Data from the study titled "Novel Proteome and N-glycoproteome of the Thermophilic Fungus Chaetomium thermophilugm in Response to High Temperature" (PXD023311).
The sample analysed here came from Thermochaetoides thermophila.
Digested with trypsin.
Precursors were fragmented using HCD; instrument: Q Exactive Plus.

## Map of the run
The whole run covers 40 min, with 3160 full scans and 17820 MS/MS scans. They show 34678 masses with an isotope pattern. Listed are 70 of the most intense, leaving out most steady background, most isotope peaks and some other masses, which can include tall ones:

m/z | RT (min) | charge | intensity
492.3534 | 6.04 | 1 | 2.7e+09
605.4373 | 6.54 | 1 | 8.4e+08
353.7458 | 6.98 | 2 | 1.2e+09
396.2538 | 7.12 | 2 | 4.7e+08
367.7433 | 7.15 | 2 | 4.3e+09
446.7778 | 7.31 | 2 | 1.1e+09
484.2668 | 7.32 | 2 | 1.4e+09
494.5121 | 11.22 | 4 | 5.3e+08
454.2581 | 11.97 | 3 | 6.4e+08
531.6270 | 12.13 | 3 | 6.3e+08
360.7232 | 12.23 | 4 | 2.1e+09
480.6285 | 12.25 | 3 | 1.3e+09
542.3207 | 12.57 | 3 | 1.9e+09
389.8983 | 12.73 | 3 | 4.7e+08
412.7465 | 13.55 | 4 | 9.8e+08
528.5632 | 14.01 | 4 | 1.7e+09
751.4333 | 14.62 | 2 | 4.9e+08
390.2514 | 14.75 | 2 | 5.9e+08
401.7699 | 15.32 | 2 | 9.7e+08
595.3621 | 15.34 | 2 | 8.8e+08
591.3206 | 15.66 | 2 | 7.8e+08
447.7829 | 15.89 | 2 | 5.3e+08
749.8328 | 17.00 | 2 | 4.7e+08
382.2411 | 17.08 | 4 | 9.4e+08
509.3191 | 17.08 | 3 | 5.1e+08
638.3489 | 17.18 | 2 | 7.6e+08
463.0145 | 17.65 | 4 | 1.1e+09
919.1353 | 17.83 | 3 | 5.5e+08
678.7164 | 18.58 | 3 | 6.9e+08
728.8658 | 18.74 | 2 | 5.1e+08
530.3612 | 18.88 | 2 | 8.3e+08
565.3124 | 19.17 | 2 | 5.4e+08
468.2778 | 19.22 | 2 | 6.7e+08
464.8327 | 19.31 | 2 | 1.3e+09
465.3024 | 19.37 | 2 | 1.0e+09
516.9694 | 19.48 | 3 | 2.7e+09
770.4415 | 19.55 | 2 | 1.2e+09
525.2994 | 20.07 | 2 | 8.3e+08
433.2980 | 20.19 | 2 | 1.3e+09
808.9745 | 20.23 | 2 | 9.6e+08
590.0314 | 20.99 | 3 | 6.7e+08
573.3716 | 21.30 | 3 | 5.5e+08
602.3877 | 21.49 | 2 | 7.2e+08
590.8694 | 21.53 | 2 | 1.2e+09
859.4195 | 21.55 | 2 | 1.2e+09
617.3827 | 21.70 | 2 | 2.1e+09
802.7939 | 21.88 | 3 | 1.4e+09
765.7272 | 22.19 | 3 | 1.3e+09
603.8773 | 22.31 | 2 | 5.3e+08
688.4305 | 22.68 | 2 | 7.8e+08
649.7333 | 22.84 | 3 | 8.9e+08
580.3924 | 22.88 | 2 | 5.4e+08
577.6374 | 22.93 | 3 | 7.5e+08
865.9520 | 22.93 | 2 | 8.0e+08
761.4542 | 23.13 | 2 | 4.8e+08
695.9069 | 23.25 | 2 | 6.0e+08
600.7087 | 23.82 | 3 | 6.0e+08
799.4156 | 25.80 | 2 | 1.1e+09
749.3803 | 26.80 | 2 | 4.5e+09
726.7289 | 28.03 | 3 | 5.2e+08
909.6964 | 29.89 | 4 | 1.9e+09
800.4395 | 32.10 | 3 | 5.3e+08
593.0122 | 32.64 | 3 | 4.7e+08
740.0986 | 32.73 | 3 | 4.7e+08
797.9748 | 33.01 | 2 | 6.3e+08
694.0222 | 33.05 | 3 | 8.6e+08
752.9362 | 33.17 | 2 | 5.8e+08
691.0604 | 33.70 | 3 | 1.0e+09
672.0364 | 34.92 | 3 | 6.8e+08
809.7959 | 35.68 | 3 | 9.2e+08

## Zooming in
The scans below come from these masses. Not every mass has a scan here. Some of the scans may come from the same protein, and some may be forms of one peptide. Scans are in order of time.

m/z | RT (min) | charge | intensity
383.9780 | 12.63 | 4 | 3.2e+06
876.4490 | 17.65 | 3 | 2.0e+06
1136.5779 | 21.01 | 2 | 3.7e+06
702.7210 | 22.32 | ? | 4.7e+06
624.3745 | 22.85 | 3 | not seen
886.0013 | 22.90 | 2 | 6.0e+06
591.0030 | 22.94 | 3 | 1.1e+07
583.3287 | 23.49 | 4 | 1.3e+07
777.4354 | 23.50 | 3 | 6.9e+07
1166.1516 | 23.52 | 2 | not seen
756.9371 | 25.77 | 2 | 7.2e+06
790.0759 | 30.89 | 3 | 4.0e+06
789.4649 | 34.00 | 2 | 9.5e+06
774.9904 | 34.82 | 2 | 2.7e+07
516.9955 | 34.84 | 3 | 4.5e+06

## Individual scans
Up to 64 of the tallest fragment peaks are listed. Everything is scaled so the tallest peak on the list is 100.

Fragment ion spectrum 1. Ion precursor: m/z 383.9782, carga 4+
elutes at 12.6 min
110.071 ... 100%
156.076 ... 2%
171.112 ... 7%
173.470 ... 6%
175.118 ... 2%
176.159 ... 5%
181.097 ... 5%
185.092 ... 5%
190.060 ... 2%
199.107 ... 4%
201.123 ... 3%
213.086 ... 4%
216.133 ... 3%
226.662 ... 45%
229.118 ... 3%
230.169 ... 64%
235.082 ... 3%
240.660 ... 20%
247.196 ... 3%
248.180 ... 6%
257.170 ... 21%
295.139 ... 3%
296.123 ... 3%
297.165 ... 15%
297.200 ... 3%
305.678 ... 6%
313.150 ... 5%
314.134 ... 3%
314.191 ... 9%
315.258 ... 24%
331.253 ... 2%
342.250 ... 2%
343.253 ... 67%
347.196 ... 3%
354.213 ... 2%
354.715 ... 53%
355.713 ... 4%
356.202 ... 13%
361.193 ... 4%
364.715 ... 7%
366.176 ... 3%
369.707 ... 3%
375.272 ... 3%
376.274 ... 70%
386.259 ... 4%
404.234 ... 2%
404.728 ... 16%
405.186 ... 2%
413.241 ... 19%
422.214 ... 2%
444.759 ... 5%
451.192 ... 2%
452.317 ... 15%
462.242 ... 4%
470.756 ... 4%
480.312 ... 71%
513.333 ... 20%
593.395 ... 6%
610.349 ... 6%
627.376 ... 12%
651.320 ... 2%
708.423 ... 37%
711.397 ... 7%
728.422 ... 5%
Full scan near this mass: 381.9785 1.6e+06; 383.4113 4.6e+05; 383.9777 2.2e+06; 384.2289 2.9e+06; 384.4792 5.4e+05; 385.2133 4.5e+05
Matched peaks:
- 376.27: y1
- 513.33: y2
- 257.17: y2^2
- 627.38: y3
- 314.19: y3^2
- 728.42: y4
- 364.72: y4^2
- 413.24: y5^2
- 470.76: y6^2
- 343.25: b1
- 480.31: b2
- 240.66: b2^2
- 593.40: b3
- 297.20: b3^2
- 708.42: b4
- 354.72: b4^2
- 610.35: y3-NH3
- 305.68: y3-NH3^2
- 711.40: y4-NH3
- 355.71: y4-H2O^2
- 356.20: y4-NH3^2
- 404.23: y5-H2O^2
- 404.73: y5-NH3^2
- 462.24: y6-NH3^2
- 444.76: b6-H2O^2
- 315.26: a1
- 452.32: a2
- 171.11: int(PT-CO)
- 181.10: int(PT-H2O)
- 185.09: int(DP-CO)
- 199.11: int(PT)
- 201.12: int(LD-CO)
- 213.09: int(DP)
- 229.12: int(LD)
- 295.14: int(PTN-H2O)
- 296.12: int(DPT-H2O)
- 313.15: int(PTN)
- 314.13: int(DPT)
- 366.18: int(HLD)
- 110.07: immonium H
- 230.17: whole tag
Peptide call: [+229.1629]-LHLDPTNHK[+229.1629] (prob. 99%)
Source protein: Uncharacterized protein (CTHT_0060900, G0SF59, Chaetomium thermophilum)

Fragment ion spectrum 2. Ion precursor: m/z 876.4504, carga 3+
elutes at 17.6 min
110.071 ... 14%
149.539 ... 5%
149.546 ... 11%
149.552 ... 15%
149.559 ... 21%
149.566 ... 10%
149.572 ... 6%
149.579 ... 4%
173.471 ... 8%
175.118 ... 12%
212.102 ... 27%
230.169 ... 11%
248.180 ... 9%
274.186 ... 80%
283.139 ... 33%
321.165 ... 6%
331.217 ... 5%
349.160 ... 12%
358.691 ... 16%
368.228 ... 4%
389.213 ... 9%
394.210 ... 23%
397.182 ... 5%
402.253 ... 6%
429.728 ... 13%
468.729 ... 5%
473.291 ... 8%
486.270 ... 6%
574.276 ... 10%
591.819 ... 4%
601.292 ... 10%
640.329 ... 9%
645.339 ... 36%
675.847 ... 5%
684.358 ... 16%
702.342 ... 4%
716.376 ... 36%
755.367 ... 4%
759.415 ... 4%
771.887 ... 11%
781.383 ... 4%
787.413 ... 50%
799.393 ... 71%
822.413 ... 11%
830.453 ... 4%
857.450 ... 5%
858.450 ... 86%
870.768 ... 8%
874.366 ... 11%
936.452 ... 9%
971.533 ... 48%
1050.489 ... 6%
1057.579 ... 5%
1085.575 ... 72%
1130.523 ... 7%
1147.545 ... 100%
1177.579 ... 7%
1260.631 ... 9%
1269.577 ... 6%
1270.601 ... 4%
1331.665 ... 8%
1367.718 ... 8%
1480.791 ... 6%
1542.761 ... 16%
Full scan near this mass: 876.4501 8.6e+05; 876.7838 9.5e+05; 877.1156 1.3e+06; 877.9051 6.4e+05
Matched peaks:
- 175.12: y1
- 274.19: y2
- 389.21: y3
- 601.29: y5
- 702.34: y6
- 799.39: y7
- 936.45: y8
- 468.73: y8^2
- 1050.49: y9
- 1147.55: y10
- 574.28: y10^2
- 1260.63: y11
- 1331.67: y12
- 1542.76: y14
- 771.89: y14^2
- 331.22: b1
- 402.25: b2
- 473.29: b3
- 645.34: b5
- 716.38: b6
- 787.41: b7
- 858.45: b8
- 971.53: b9
- 1085.58: b10
- 1367.72: b13
- 1480.79: b14
- 1177.58: b22^2
- 781.38: y7-H2O
- 1130.52: y10-NH3
- 759.42: a7
- 830.45: a8
- 1057.58: a10
- 870.77: prec-NH3^3
- 212.10: int(NP)
- 283.14: int(PNA)
- 349.16: int(PNH)
- 397.18: int(NPNA)
- 110.07: immonium H
- 230.17: whole tag
Peptide call: [+229.1629]-TAAGDAAALNPNALPNHPTPDDVR (prob. 99%)
Source protein: MARVEL domain-containing protein (CTHT_0065350, G0SG78, Chaetomium thermophilum)

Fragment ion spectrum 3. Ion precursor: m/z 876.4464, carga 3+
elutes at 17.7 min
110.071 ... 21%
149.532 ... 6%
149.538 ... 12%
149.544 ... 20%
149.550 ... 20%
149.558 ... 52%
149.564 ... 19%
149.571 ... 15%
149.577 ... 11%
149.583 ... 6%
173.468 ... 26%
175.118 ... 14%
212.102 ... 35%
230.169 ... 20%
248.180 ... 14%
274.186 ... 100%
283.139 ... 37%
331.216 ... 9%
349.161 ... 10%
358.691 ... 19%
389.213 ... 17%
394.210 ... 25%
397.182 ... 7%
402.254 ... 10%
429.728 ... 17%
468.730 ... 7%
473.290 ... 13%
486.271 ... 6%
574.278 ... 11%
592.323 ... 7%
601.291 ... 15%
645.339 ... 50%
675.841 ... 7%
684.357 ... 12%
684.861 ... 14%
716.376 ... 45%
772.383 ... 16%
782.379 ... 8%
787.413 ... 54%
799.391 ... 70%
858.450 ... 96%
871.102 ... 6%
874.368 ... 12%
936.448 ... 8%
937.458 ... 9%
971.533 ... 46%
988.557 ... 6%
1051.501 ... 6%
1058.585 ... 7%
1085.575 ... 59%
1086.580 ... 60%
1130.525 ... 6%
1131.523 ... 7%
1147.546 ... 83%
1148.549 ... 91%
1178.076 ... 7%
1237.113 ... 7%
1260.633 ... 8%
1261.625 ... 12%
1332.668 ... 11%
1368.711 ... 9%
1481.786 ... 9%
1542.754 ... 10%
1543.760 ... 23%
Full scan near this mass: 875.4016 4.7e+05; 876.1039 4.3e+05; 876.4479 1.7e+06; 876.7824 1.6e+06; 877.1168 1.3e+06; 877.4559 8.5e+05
Same precursor as scan 2 and at about the same time. The peaks in common include that scan's y5, y7, y8, y8^2, y10, y10^2, y11 and y14.
Matched peaks:
- 175.12: y1
- 274.19: y2
- 389.21: y3
- 601.29: y5
- 799.39: y7
- 936.45: y8
- 468.73: y8^2
- 1147.55: y10
- 574.28: y10^2
- 1260.63: y11
- 1542.75: y14
- 331.22: b1
- 402.25: b2
- 473.29: b3
- 645.34: b5
- 716.38: b6
- 787.41: b7
- 858.45: b8
- 971.53: b9
- 1085.58: b10
- 1130.53: y10-NH3
- 212.10: int(NP)
- 283.14: int(PNA)
- 349.16: int(PNH)
- 397.18: int(NPNA)
- 110.07: immonium H
- 230.17: whole tag
- 937.46: y8 isotope
- 1086.58: b10 isotope
- 1131.52: y10-NH3 isotope
- 1148.55: y10 isotope
Peptide call: [+229.1629]-TAAGDAAALNPNALPNHPTPDDVR (prob. 99%)
Source protein: MARVEL domain-containing protein (CTHT_0065350, G0SG78, Chaetomium thermophilum)

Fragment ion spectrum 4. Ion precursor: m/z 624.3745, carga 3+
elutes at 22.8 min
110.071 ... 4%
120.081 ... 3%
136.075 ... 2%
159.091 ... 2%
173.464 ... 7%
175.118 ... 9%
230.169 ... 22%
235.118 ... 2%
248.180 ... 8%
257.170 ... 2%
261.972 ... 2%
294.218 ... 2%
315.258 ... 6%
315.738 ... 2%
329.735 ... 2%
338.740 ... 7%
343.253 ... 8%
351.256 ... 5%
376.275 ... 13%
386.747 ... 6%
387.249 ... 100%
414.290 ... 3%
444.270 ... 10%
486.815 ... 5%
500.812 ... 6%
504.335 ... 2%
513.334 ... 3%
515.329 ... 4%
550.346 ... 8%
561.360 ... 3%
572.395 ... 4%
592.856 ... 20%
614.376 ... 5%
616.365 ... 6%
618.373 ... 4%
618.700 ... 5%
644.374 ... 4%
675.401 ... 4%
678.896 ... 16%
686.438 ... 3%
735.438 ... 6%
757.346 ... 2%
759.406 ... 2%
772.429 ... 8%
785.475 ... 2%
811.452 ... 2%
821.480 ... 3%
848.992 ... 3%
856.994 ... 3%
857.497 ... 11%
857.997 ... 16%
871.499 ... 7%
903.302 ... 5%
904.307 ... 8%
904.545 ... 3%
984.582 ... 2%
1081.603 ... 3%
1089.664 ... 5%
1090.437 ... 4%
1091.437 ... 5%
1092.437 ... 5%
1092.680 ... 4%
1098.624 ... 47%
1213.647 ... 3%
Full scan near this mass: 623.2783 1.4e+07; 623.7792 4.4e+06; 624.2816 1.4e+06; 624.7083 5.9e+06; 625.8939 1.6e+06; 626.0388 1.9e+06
Matched peaks:
- 175.12: y1
- 515.33: y4
- 644.37: y5
- 772.43: y6
- 871.50: y7
- 984.58: y8
- 1098.62: y9
- 1213.65: y10
- 294.22: b1^2
- 329.74: b2^2
- 387.25: b3^2
- 444.27: b4^2
- 500.81: b5^2
- 550.35: b6^2
- 614.38: b7^2
- 678.90: b8^2
- 735.44: b9^2
- 1081.60: y9-NH3
- 618.37: prec-H2O^3
- 618.70: prec-NH3^3
- 230.17: whole tag
Peptide call: [+229.1629]-K[+229.1629]AN[+0.9840]NIVQEIVQR (prob. 99%)
Source protein: adenosine deaminase (CTHT_0041000, G0SA49, Chaetomium thermophilum)

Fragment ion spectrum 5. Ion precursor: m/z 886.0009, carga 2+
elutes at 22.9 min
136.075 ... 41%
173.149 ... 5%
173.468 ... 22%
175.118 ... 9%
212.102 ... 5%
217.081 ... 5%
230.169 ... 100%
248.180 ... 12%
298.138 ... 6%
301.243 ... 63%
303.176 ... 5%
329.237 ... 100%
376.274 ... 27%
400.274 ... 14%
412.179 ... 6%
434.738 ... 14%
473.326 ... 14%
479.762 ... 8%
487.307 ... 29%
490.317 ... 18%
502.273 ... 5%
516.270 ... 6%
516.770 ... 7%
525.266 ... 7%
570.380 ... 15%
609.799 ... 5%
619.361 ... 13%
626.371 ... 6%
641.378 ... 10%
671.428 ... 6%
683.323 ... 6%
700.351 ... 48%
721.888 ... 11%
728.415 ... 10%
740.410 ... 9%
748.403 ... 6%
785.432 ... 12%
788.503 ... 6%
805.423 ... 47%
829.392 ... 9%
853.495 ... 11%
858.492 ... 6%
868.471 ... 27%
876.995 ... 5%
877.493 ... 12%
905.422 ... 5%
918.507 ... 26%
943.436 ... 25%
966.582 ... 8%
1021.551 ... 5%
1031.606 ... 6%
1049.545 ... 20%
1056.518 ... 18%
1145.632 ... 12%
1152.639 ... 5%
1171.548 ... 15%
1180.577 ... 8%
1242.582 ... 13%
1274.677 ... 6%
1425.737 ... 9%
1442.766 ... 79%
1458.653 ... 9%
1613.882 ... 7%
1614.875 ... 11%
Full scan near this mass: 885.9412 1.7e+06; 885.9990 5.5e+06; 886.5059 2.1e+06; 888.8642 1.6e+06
Matched peaks:
- 376.27: y1
- 490.32: y2
- 619.36: y3
- 748.40: y4
- 805.42: y5
- 918.51: y6
- 1145.63: y8
- 1274.68: y9
- 1442.77: y11
- 721.89: y11^2
- 329.24: b1
- 626.37: b4
- 740.41: b5
- 853.50: b6
- 966.58: b7
- 1152.64: b9
- 1425.74: y11-NH3
- 301.24: a1
- 877.00: prec-H2O^2
- 877.49: prec-NH3^2
- 298.14: int(PAE)
- 412.18: int(PAEN)
- 525.27: int(PAENL)
- 230.17: whole tag
Peptide call: [+229.1629]-VPAENLLGEENK[+229.1629] (prob. 99%)
Source protein: Acyl-CoA dehydrogenase-like protein (CTHT_0063350, G0SED4, Chaetomium thermophilum)

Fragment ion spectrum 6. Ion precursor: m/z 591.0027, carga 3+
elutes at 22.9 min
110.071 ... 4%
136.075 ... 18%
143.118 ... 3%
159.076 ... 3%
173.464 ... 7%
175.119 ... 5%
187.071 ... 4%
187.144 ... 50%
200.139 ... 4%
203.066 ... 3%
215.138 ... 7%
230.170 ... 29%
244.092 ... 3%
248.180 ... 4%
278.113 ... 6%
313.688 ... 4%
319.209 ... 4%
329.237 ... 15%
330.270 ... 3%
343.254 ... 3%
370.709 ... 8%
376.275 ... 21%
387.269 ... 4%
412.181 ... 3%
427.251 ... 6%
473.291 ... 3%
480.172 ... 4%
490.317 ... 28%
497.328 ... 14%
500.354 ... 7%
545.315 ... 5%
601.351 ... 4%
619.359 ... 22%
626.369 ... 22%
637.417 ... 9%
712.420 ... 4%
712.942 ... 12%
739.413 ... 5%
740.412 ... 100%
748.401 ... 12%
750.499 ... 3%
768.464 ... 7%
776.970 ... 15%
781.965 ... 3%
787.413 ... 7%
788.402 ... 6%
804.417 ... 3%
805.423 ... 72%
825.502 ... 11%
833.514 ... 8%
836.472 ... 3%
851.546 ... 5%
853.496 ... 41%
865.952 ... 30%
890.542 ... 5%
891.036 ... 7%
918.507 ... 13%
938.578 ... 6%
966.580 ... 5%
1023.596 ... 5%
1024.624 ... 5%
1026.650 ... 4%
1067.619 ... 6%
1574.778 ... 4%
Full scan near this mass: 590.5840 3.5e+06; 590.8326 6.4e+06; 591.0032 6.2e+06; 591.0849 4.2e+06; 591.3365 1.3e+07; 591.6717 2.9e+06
The same neutral mass as scan 5, in a different charge state and at about the same time. Recurring here: that scan's b6, b7, y1, y2, y3, y4, y5 and y6.
Matched peaks:
- 376.28: y1
- 490.32: y2
- 619.36: y3
- 748.40: y4
- 805.42: y5
- 918.51: y6
- 329.24: b1
- 497.33: b3
- 626.37: b4
- 740.41: b5
- 853.50: b6
- 966.58: b7
- 1023.60: b8
- 473.29: y2-NH3
- 601.35: y3-H2O
- 787.41: y5-H2O
- 788.40: y5-NH3
- 836.47: b6-NH3
- 712.42: a5
- 825.50: a6
- 159.08: int(GE-CO)
- 187.07: int(GE)
- 244.09: int(EN)
- 412.18: int(PAEN)
- 230.17: whole tag
Peptide call: [+229.1629]-VPAENLLGEENK[+229.1629] (prob. 99%)
Source protein: Acyl-CoA dehydrogenase-like protein (CTHT_0063350, G0SED4, Chaetomium thermophilum)

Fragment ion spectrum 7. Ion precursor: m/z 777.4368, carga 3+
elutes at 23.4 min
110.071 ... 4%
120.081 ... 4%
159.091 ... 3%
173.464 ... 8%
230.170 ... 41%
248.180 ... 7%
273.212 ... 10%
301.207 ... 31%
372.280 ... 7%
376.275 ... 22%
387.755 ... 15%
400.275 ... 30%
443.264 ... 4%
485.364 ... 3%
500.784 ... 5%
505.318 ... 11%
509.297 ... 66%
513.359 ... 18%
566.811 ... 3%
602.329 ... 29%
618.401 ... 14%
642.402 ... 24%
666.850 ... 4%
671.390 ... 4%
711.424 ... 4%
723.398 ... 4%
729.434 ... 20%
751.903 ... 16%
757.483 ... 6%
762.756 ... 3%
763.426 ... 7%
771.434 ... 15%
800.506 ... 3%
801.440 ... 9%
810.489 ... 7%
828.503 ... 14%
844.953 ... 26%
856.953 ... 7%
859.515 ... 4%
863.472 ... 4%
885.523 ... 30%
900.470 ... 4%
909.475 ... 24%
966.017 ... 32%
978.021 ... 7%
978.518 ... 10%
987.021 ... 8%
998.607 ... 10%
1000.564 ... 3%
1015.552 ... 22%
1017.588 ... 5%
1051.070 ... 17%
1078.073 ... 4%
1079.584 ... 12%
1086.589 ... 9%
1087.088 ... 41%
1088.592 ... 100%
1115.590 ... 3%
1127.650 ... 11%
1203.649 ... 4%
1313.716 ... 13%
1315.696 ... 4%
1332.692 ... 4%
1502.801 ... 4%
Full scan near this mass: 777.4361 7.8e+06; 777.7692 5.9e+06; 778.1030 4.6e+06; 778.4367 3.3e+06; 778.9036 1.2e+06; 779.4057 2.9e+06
Matched peaks:
- 376.28: y1
- 505.32: y2
- 618.40: y3
- 387.76: y4^2
- 1017.59: y6
- 509.30: y6^2
- 566.81: y7^2
- 1203.65: y8
- 602.33: y8^2
- 1332.69: y9
- 666.85: y9^2
- 723.40: y10^2
- 1502.80: y11
- 751.90: y11^2
- 801.44: y12^2
- 844.95: y13^2
- 909.48: y14^2
- 966.02: y15^2
- 1015.55: y16^2
- 301.21: b1
- 400.28: b2
- 513.36: b3
- 642.40: b4
- 729.43: b5
- 828.50: b6
- 885.52: b7
- 998.61: b8
- 1127.65: b9
- 1313.72: b11
- 856.95: b14^2
- 978.02: b16^2
- 757.48: y4-NH3
- 1000.56: y6-NH3
- 500.78: y6-NH3^2
- 1115.59: y7-NH3
- 900.47: y14-H2O^2
- 711.42: b5-H2O
- 810.49: b6-H2O
- 273.21: a1
- 372.28: a2
- 485.36: a3
- 800.51: a6
- 771.43: prec-H2O^3
- 230.17: whole tag
- 978.52: b16^2 isotope
Peptide call: [+229.1629]-AVLESVGIEADNERLEK[+229.1629] (prob. 99%)
Source protein: 60S acidic ribosomal protein P2-like protein (CTHT_0009060, G0S079, Chaetomium thermophilum)

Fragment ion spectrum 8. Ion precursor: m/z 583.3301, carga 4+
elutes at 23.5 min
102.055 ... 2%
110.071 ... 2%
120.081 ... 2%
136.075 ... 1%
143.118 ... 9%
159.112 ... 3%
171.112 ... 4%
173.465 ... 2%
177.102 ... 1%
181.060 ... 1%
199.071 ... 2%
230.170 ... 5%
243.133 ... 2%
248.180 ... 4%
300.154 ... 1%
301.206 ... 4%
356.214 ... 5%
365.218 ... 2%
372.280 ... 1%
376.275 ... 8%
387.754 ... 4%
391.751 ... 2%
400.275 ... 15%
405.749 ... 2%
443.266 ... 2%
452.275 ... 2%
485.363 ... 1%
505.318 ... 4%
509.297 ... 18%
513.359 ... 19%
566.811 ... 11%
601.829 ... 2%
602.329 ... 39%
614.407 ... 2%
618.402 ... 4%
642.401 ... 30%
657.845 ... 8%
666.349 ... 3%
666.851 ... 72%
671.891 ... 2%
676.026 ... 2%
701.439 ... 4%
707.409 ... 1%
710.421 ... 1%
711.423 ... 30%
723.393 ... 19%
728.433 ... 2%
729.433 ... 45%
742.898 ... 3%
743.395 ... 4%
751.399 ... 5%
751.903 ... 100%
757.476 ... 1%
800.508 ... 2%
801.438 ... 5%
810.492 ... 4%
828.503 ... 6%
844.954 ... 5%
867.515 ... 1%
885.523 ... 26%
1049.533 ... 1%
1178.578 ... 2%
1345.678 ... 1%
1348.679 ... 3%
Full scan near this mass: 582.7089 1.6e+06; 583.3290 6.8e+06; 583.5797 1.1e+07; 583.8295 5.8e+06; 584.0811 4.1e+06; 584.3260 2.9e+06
The same neutral mass as scan 7, at another charge and at about the same time. The peaks in common include scan 7's y6^2, y7^2, y8^2, y9^2, y10^2, y11^2, y12^2 and y13^2.
Matched peaks:
- 376.28: y1
- 505.32: y2
- 618.40: y3
- 387.75: y4^2
- 452.28: y5^2
- 509.30: y6^2
- 566.81: y7^2
- 602.33: y8^2
- 666.85: y9^2
- 723.39: y10^2
- 751.90: y11^2
- 801.44: y12^2
- 844.95: y13^2
- 301.21: b1
- 400.28: b2
- 513.36: b3
- 642.40: b4
- 729.43: b5
- 828.50: b6
- 885.52: b7
- 757.48: y4-NH3
- 657.85: y9-H2O^2
- 742.90: y11-H2O^2
- 743.40: y11-NH3^2
- 711.42: b5-H2O
- 810.49: b6-H2O
- 867.52: b7-H2O
- 372.28: a2
- 485.36: a3
- 614.41: a4
- 701.44: a5
- 800.51: a6
- 143.12: int(GI-CO)
- 171.11: int(GI)
- 243.13: int(LE)
- 300.15: int(GIE)
- 102.06: immonium E
- 230.17: whole tag
Peptide call: [+229.1629]-AVLESVGIEADNERLEK[+229.1629] (prob. 99%)
Source protein: 60S acidic ribosomal protein P2-like protein (CTHT_0009060, G0S079, Chaetomium thermophilum)

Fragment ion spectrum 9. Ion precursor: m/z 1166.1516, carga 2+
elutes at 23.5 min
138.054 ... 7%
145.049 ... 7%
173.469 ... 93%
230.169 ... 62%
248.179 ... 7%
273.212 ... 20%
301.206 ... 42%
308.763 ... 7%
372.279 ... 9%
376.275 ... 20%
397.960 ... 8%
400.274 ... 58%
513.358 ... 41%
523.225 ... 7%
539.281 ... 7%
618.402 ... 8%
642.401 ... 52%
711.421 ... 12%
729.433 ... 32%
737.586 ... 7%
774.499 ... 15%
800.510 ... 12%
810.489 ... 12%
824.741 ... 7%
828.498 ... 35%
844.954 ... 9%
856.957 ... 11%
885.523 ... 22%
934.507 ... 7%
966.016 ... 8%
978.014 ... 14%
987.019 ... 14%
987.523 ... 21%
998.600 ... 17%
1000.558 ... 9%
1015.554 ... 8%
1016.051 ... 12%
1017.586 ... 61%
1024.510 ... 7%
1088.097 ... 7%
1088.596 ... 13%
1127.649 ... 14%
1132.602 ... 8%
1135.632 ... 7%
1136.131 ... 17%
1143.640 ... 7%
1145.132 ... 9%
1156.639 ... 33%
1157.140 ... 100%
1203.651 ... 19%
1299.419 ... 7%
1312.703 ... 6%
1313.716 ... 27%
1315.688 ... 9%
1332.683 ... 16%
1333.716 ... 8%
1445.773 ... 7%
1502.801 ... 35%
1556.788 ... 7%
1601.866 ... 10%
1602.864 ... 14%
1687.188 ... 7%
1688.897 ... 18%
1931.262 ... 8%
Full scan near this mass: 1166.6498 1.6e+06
Matched peaks:
- 376.28: y1
- 618.40: y3
- 774.50: y4
- 1017.59: y6
- 1132.60: y7
- 1203.65: y8
- 1332.68: y9
- 1445.77: y10
- 1502.80: y11
- 1601.87: y12
- 1688.90: y13
- 844.95: y13^2
- 966.02: y15^2
- 1015.55: y16^2
- 301.21: b1
- 400.27: b2
- 513.36: b3
- 642.40: b4
- 729.43: b5
- 828.50: b6
- 885.52: b7
- 998.60: b8
- 1127.65: b9
- 1313.72: b11
- 1556.79: b13
- 856.96: b14^2
- 978.01: b16^2
- 1000.56: y6-NH3
- 711.42: b5-H2O
- 810.49: b6-H2O
- 273.21: a1
- 372.28: a2
- 800.51: a6
- 1156.64: prec-H2O^2
- 1157.14: prec-NH3^2
- 230.17: whole tag
- 1016.05: y16^2 isotope
- 1602.86: y12 isotope
Peptide call: [+229.1629]-AVLESVGIEADNERLEK[+229.1629] via the M+1 peak (prob. 99%)
Source protein: 60S acidic ribosomal protein P2-like protein (CTHT_0009060, G0S079, Chaetomium thermophilum)

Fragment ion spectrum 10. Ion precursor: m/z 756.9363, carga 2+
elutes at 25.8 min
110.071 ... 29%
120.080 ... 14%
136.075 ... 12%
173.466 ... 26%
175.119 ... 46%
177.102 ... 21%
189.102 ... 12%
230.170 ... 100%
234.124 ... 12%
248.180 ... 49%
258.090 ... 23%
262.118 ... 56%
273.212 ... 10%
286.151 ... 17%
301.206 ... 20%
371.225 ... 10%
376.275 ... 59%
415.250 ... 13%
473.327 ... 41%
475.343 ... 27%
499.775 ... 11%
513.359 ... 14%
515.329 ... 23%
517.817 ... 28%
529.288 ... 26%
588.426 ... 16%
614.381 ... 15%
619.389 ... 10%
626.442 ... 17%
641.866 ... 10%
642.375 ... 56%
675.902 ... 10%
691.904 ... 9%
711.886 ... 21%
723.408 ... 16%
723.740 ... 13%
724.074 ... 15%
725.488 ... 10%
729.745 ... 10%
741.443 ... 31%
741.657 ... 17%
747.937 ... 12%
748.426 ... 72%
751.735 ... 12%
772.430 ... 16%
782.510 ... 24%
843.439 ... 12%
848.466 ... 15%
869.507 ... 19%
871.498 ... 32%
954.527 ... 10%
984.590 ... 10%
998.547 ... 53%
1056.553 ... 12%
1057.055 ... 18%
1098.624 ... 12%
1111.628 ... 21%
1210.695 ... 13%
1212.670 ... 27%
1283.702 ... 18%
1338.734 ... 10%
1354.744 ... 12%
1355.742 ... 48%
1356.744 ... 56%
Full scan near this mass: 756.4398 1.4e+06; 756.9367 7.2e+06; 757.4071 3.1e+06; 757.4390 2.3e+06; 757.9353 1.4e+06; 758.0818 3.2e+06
Compared with scan 4, the neutral mass is about 358.24 Da lighter. Shared peaks include that scan's y1, y4, y6, y7, y8 and y9.
Matched peaks:
- 175.12: y1
- 515.33: y4
- 772.43: y6
- 871.50: y7
- 984.59: y8
- 1098.62: y9
- 1212.67: y10
- 301.21: b1
- 415.25: b2
- 529.29: b3
- 642.38: b4
- 741.44: b5
- 869.51: b6
- 998.55: b7
- 1111.63: b8
- 1210.70: b9
- 286.15: y2-NH3
- 273.21: a1
- 614.38: a4
- 747.94: prec-H2O^2
- 748.43: prec-NH3^2
- 230.17: whole tag
Peptide call: [+229.1629]-ANNIVQEIVQR (prob. 99%)
Source protein: adenosine deaminase (CTHT_0041000, G0SA49, Chaetomium thermophilum)

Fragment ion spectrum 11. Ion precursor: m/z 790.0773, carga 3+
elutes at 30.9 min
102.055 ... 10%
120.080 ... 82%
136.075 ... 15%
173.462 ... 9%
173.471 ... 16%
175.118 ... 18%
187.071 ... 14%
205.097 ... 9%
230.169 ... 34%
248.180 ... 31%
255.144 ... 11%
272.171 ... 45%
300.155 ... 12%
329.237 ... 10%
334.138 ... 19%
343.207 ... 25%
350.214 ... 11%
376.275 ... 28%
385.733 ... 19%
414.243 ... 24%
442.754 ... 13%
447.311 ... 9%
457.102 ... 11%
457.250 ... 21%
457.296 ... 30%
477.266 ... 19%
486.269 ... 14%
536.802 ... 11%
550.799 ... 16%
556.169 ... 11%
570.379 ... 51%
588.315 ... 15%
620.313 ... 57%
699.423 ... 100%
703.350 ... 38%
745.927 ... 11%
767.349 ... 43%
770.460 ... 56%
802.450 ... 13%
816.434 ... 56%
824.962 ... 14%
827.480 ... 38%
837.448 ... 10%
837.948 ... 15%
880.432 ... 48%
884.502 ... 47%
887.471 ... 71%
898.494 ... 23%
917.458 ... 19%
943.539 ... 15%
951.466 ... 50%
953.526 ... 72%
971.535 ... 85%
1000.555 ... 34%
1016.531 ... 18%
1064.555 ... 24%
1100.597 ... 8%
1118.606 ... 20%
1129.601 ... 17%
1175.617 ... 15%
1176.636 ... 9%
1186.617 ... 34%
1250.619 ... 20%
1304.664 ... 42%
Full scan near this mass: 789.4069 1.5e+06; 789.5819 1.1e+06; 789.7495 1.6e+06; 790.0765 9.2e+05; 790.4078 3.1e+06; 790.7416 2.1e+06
Matched peaks:
- 175.12: y1
- 272.17: y2
- 343.21: y3
- 457.25: y4
- 620.31: y5
- 767.35: y6
- 880.43: y7
- 951.47: y8
- 1064.56: y9
- 1250.62: y11
- 329.24: b1
- 457.30: b3
- 570.38: b4
- 699.42: b5
- 770.46: b6
- 827.48: b7
- 884.50: b8
- 971.54: b9
- 1118.61: b10
- 1175.62: b11
- 1304.66: b12
- 255.14: y2-NH3
- 703.35: y6-CH4SO
- 816.43: y7-CH4SO
- 887.47: y8-CH4SO
- 1000.56: y9-CH4SO
- 1129.60: y10-CH4SO
- 1186.62: y11-CH4SO
- 953.53: b9-H2O
- 1100.60: b10-H2O
- 943.54: a9
- 187.07: int(GE)
- 205.10: int(FG)
- 300.16: int(GEL)
- 334.14: int(FGE)
- 102.06: immonium E
- 120.08: immonium F
- 136.08: immonium Y
- 230.17: whole tag
Peptide call: [+229.1629]-VGAIEAGGSFGELALM[+15.9949]YNAPR (prob. 99%)
Source protein: cAMP-dependent protein kinase regulatory subunit (CTHT_0052350, G0SDM9, Chaetomium thermophilum)

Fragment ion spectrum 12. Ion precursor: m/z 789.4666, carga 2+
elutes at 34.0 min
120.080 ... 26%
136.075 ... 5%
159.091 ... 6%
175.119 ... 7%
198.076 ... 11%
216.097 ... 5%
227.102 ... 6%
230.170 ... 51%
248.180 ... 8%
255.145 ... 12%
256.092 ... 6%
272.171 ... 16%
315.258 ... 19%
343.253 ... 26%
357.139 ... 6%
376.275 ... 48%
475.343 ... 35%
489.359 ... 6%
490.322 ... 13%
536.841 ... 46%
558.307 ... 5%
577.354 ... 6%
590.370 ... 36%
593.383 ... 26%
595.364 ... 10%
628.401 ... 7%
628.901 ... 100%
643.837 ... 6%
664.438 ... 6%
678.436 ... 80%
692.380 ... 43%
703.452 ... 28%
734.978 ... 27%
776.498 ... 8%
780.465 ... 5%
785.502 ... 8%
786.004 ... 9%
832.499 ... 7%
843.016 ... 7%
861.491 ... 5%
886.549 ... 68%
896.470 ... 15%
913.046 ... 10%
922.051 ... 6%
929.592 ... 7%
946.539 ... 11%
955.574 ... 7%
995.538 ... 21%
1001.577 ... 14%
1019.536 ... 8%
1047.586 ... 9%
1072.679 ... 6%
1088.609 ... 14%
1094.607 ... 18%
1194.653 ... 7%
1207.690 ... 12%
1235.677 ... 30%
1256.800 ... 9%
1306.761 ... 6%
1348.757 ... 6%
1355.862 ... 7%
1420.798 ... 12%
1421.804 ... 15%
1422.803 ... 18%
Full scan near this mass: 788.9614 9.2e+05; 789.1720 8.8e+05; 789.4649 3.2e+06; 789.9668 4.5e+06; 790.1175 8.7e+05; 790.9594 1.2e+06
Matched peaks:
- 175.12: y1
- 272.17: y2
- 886.55: y8
- 1001.58: y9
- 1088.61: y10
- 1235.68: y11
- 343.25: b1
- 490.32: b2
- 577.35: b3
- 692.38: b4
- 896.47: b6
- 995.54: b7
- 1094.61: b8
- 1207.69: b9
- 1306.76: b10
- 255.15: y2-NH3
- 315.26: a1
- 780.47: prec-H2O^2
- 120.08: immonium F
- 230.17: whole tag
Peptide call: [+229.1629]-IFSN[+0.9840]GFVVLVPR (prob. 99%)
Source protein: Chromosome disjunction protein 3 (CTHT_0060020, G0SEX3, Chaetomium thermophilum)

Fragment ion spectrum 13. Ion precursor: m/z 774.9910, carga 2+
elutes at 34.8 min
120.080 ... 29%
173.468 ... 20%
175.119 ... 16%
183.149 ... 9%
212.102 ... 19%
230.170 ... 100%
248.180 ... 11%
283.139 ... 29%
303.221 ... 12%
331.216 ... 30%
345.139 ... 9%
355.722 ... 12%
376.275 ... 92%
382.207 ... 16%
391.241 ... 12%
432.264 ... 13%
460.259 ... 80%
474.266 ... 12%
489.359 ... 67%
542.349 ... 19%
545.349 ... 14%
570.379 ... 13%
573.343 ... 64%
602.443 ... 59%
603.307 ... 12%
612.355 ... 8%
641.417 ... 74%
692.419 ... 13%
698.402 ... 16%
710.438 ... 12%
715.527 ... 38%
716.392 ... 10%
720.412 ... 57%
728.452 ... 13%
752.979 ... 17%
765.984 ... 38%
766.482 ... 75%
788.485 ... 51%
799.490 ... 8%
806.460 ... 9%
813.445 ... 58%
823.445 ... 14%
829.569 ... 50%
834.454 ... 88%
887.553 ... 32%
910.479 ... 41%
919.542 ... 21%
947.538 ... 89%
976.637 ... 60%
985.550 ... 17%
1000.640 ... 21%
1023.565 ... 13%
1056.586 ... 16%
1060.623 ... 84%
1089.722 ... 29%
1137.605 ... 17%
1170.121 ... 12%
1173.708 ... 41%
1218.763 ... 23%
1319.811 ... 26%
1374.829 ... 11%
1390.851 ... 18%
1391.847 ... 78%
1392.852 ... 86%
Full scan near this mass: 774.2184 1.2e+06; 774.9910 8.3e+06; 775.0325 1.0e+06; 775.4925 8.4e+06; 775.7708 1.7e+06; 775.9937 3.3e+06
Matched peaks:
- 376.28: y1
- 489.36: y2
- 602.44: y3
- 715.53: y4
- 829.57: y5
- 976.64: y6
- 1089.72: y7
- 1218.76: y8
- 331.22: b1
- 460.26: b2
- 573.34: b3
- 720.41: b4
- 834.45: b5
- 947.54: b6
- 1060.62: b7
- 1173.71: b8
- 303.22: a1
- 432.26: a2
- 545.35: a3
- 692.42: a4
- 806.46: a5
- 919.54: a6
- 765.98: prec-H2O^2
- 766.48: prec-NH3^2
- 120.08: immonium F
- 230.17: whole tag
Peptide call: [+229.1629]-TELFNLLLK[+229.1629] (prob. 99%)
Source protein: adenosine deaminase (CTHT_0041000, G0SA49, Chaetomium thermophilum)

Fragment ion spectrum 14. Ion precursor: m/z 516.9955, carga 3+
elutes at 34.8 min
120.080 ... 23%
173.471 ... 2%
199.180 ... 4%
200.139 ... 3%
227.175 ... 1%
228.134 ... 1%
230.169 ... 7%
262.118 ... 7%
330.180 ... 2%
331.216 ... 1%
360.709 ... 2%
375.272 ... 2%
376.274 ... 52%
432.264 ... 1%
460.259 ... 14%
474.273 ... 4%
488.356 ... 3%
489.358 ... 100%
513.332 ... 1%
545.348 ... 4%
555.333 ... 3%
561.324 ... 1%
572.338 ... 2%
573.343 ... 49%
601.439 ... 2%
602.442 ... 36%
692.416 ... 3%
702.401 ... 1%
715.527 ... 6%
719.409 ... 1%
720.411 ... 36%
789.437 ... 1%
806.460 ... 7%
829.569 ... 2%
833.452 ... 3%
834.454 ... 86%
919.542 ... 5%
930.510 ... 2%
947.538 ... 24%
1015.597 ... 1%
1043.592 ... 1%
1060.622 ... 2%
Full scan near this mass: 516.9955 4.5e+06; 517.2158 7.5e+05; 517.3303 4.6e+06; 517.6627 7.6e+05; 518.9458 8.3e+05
Same neutral mass as scan 13, at another charge and at about the same time. Recurring here: that scan's b5, b6, b7, y1, y2, y3, y4 and y5.
Matched peaks:
- 376.27: y1
- 489.36: y2
- 602.44: y3
- 715.53: y4
- 829.57: y5
- 331.22: b1
- 460.26: b2
- 573.34: b3
- 720.41: b4
- 834.45: b5
- 947.54: b6
- 1060.62: b7
- 555.33: b3-H2O
- 702.40: b4-H2O
- 930.51: b6-NH3
- 1043.59: b7-NH3
- 432.26: a2
- 545.35: a3
- 692.42: a4
- 806.46: a5
- 919.54: a6
- 199.18: int(LL-CO)
- 200.14: int(NL-CO)
- 227.18: int(LL)
- 228.13: int(NL)
- 262.12: int(FN)
- 120.08: immonium F
- 230.17: whole tag
Peptide call: [+229.1629]-TELFNLLLK[+229.1629] (prob. 99%)
Source protein: adenosine deaminase (CTHT_0041000, G0SA49, Chaetomium thermophilum)

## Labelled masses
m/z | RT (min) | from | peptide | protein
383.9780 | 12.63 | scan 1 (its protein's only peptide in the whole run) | [+229.1629]-LHLDPTNHK[+229.1629] | Uncharacterized protein (G0SF59) (rests on one peptide)
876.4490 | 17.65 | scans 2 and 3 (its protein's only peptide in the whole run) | [+229.1629]-TAAGDAAALNPNALPNHPTPDDVR | MARVEL domain-containing protein (G0SG78) (rests on one peptide)
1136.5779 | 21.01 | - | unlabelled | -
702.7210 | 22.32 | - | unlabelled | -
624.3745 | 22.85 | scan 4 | [+229.1629]-K[+229.1629]AN[+0.9840]NIVQEIVQR | adenosine deaminase (G0SA49)
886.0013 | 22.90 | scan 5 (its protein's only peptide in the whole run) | [+229.1629]-VPAENLLGEENK[+229.1629] | Acyl-CoA dehydrogenase-like protein (G0SED4) (rests on one peptide)
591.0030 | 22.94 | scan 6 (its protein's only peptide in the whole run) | [+229.1629]-VPAENLLGEENK[+229.1629] | Acyl-CoA dehydrogenase-like protein (G0SED4) (rests on one peptide)
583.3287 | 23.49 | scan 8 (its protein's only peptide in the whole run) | [+229.1629]-AVLESVGIEADNERLEK[+229.1629] | 60S acidic ribosomal protein P2-like protein (G0S079) (rests on one peptide)
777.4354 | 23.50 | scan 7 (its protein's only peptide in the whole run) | [+229.1629]-AVLESVGIEADNERLEK[+229.1629] | 60S acidic ribosomal protein P2-like protein (G0S079) (rests on one peptide)
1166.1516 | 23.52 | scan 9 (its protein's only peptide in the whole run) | [+229.1629]-AVLESVGIEADNERLEK[+229.1629] via the M+1 peak | 60S acidic ribosomal protein P2-like protein (G0S079) (rests on one peptide)
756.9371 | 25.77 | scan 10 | [+229.1629]-ANNIVQEIVQR | adenosine deaminase (G0SA49)
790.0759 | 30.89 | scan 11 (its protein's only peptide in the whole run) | [+229.1629]-VGAIEAGGSFGELALM[+15.9949]YNAPR | cAMP-dependent protein kinase regulatory subunit (G0SDM9) (rests on one peptide)
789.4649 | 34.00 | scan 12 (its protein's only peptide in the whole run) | [+229.1629]-IFSN[+0.9840]GFVVLVPR | Chromosome disjunction protein 3 (G0SEX3) (rests on one peptide)
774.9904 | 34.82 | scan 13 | [+229.1629]-TELFNLLLK[+229.1629] | adenosine deaminase (G0SA49)
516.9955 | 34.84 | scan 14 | [+229.1629]-TELFNLLLK[+229.1629] | adenosine deaminase (G0SA49)

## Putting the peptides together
- Scans 4, 10, 13 and 14: 3 peptides of adenosine deaminase (CTHT_0041000, G0SA49, Chaetomium thermophilum). These scans cover residues 101-112 and 150-158 of its 619 residues.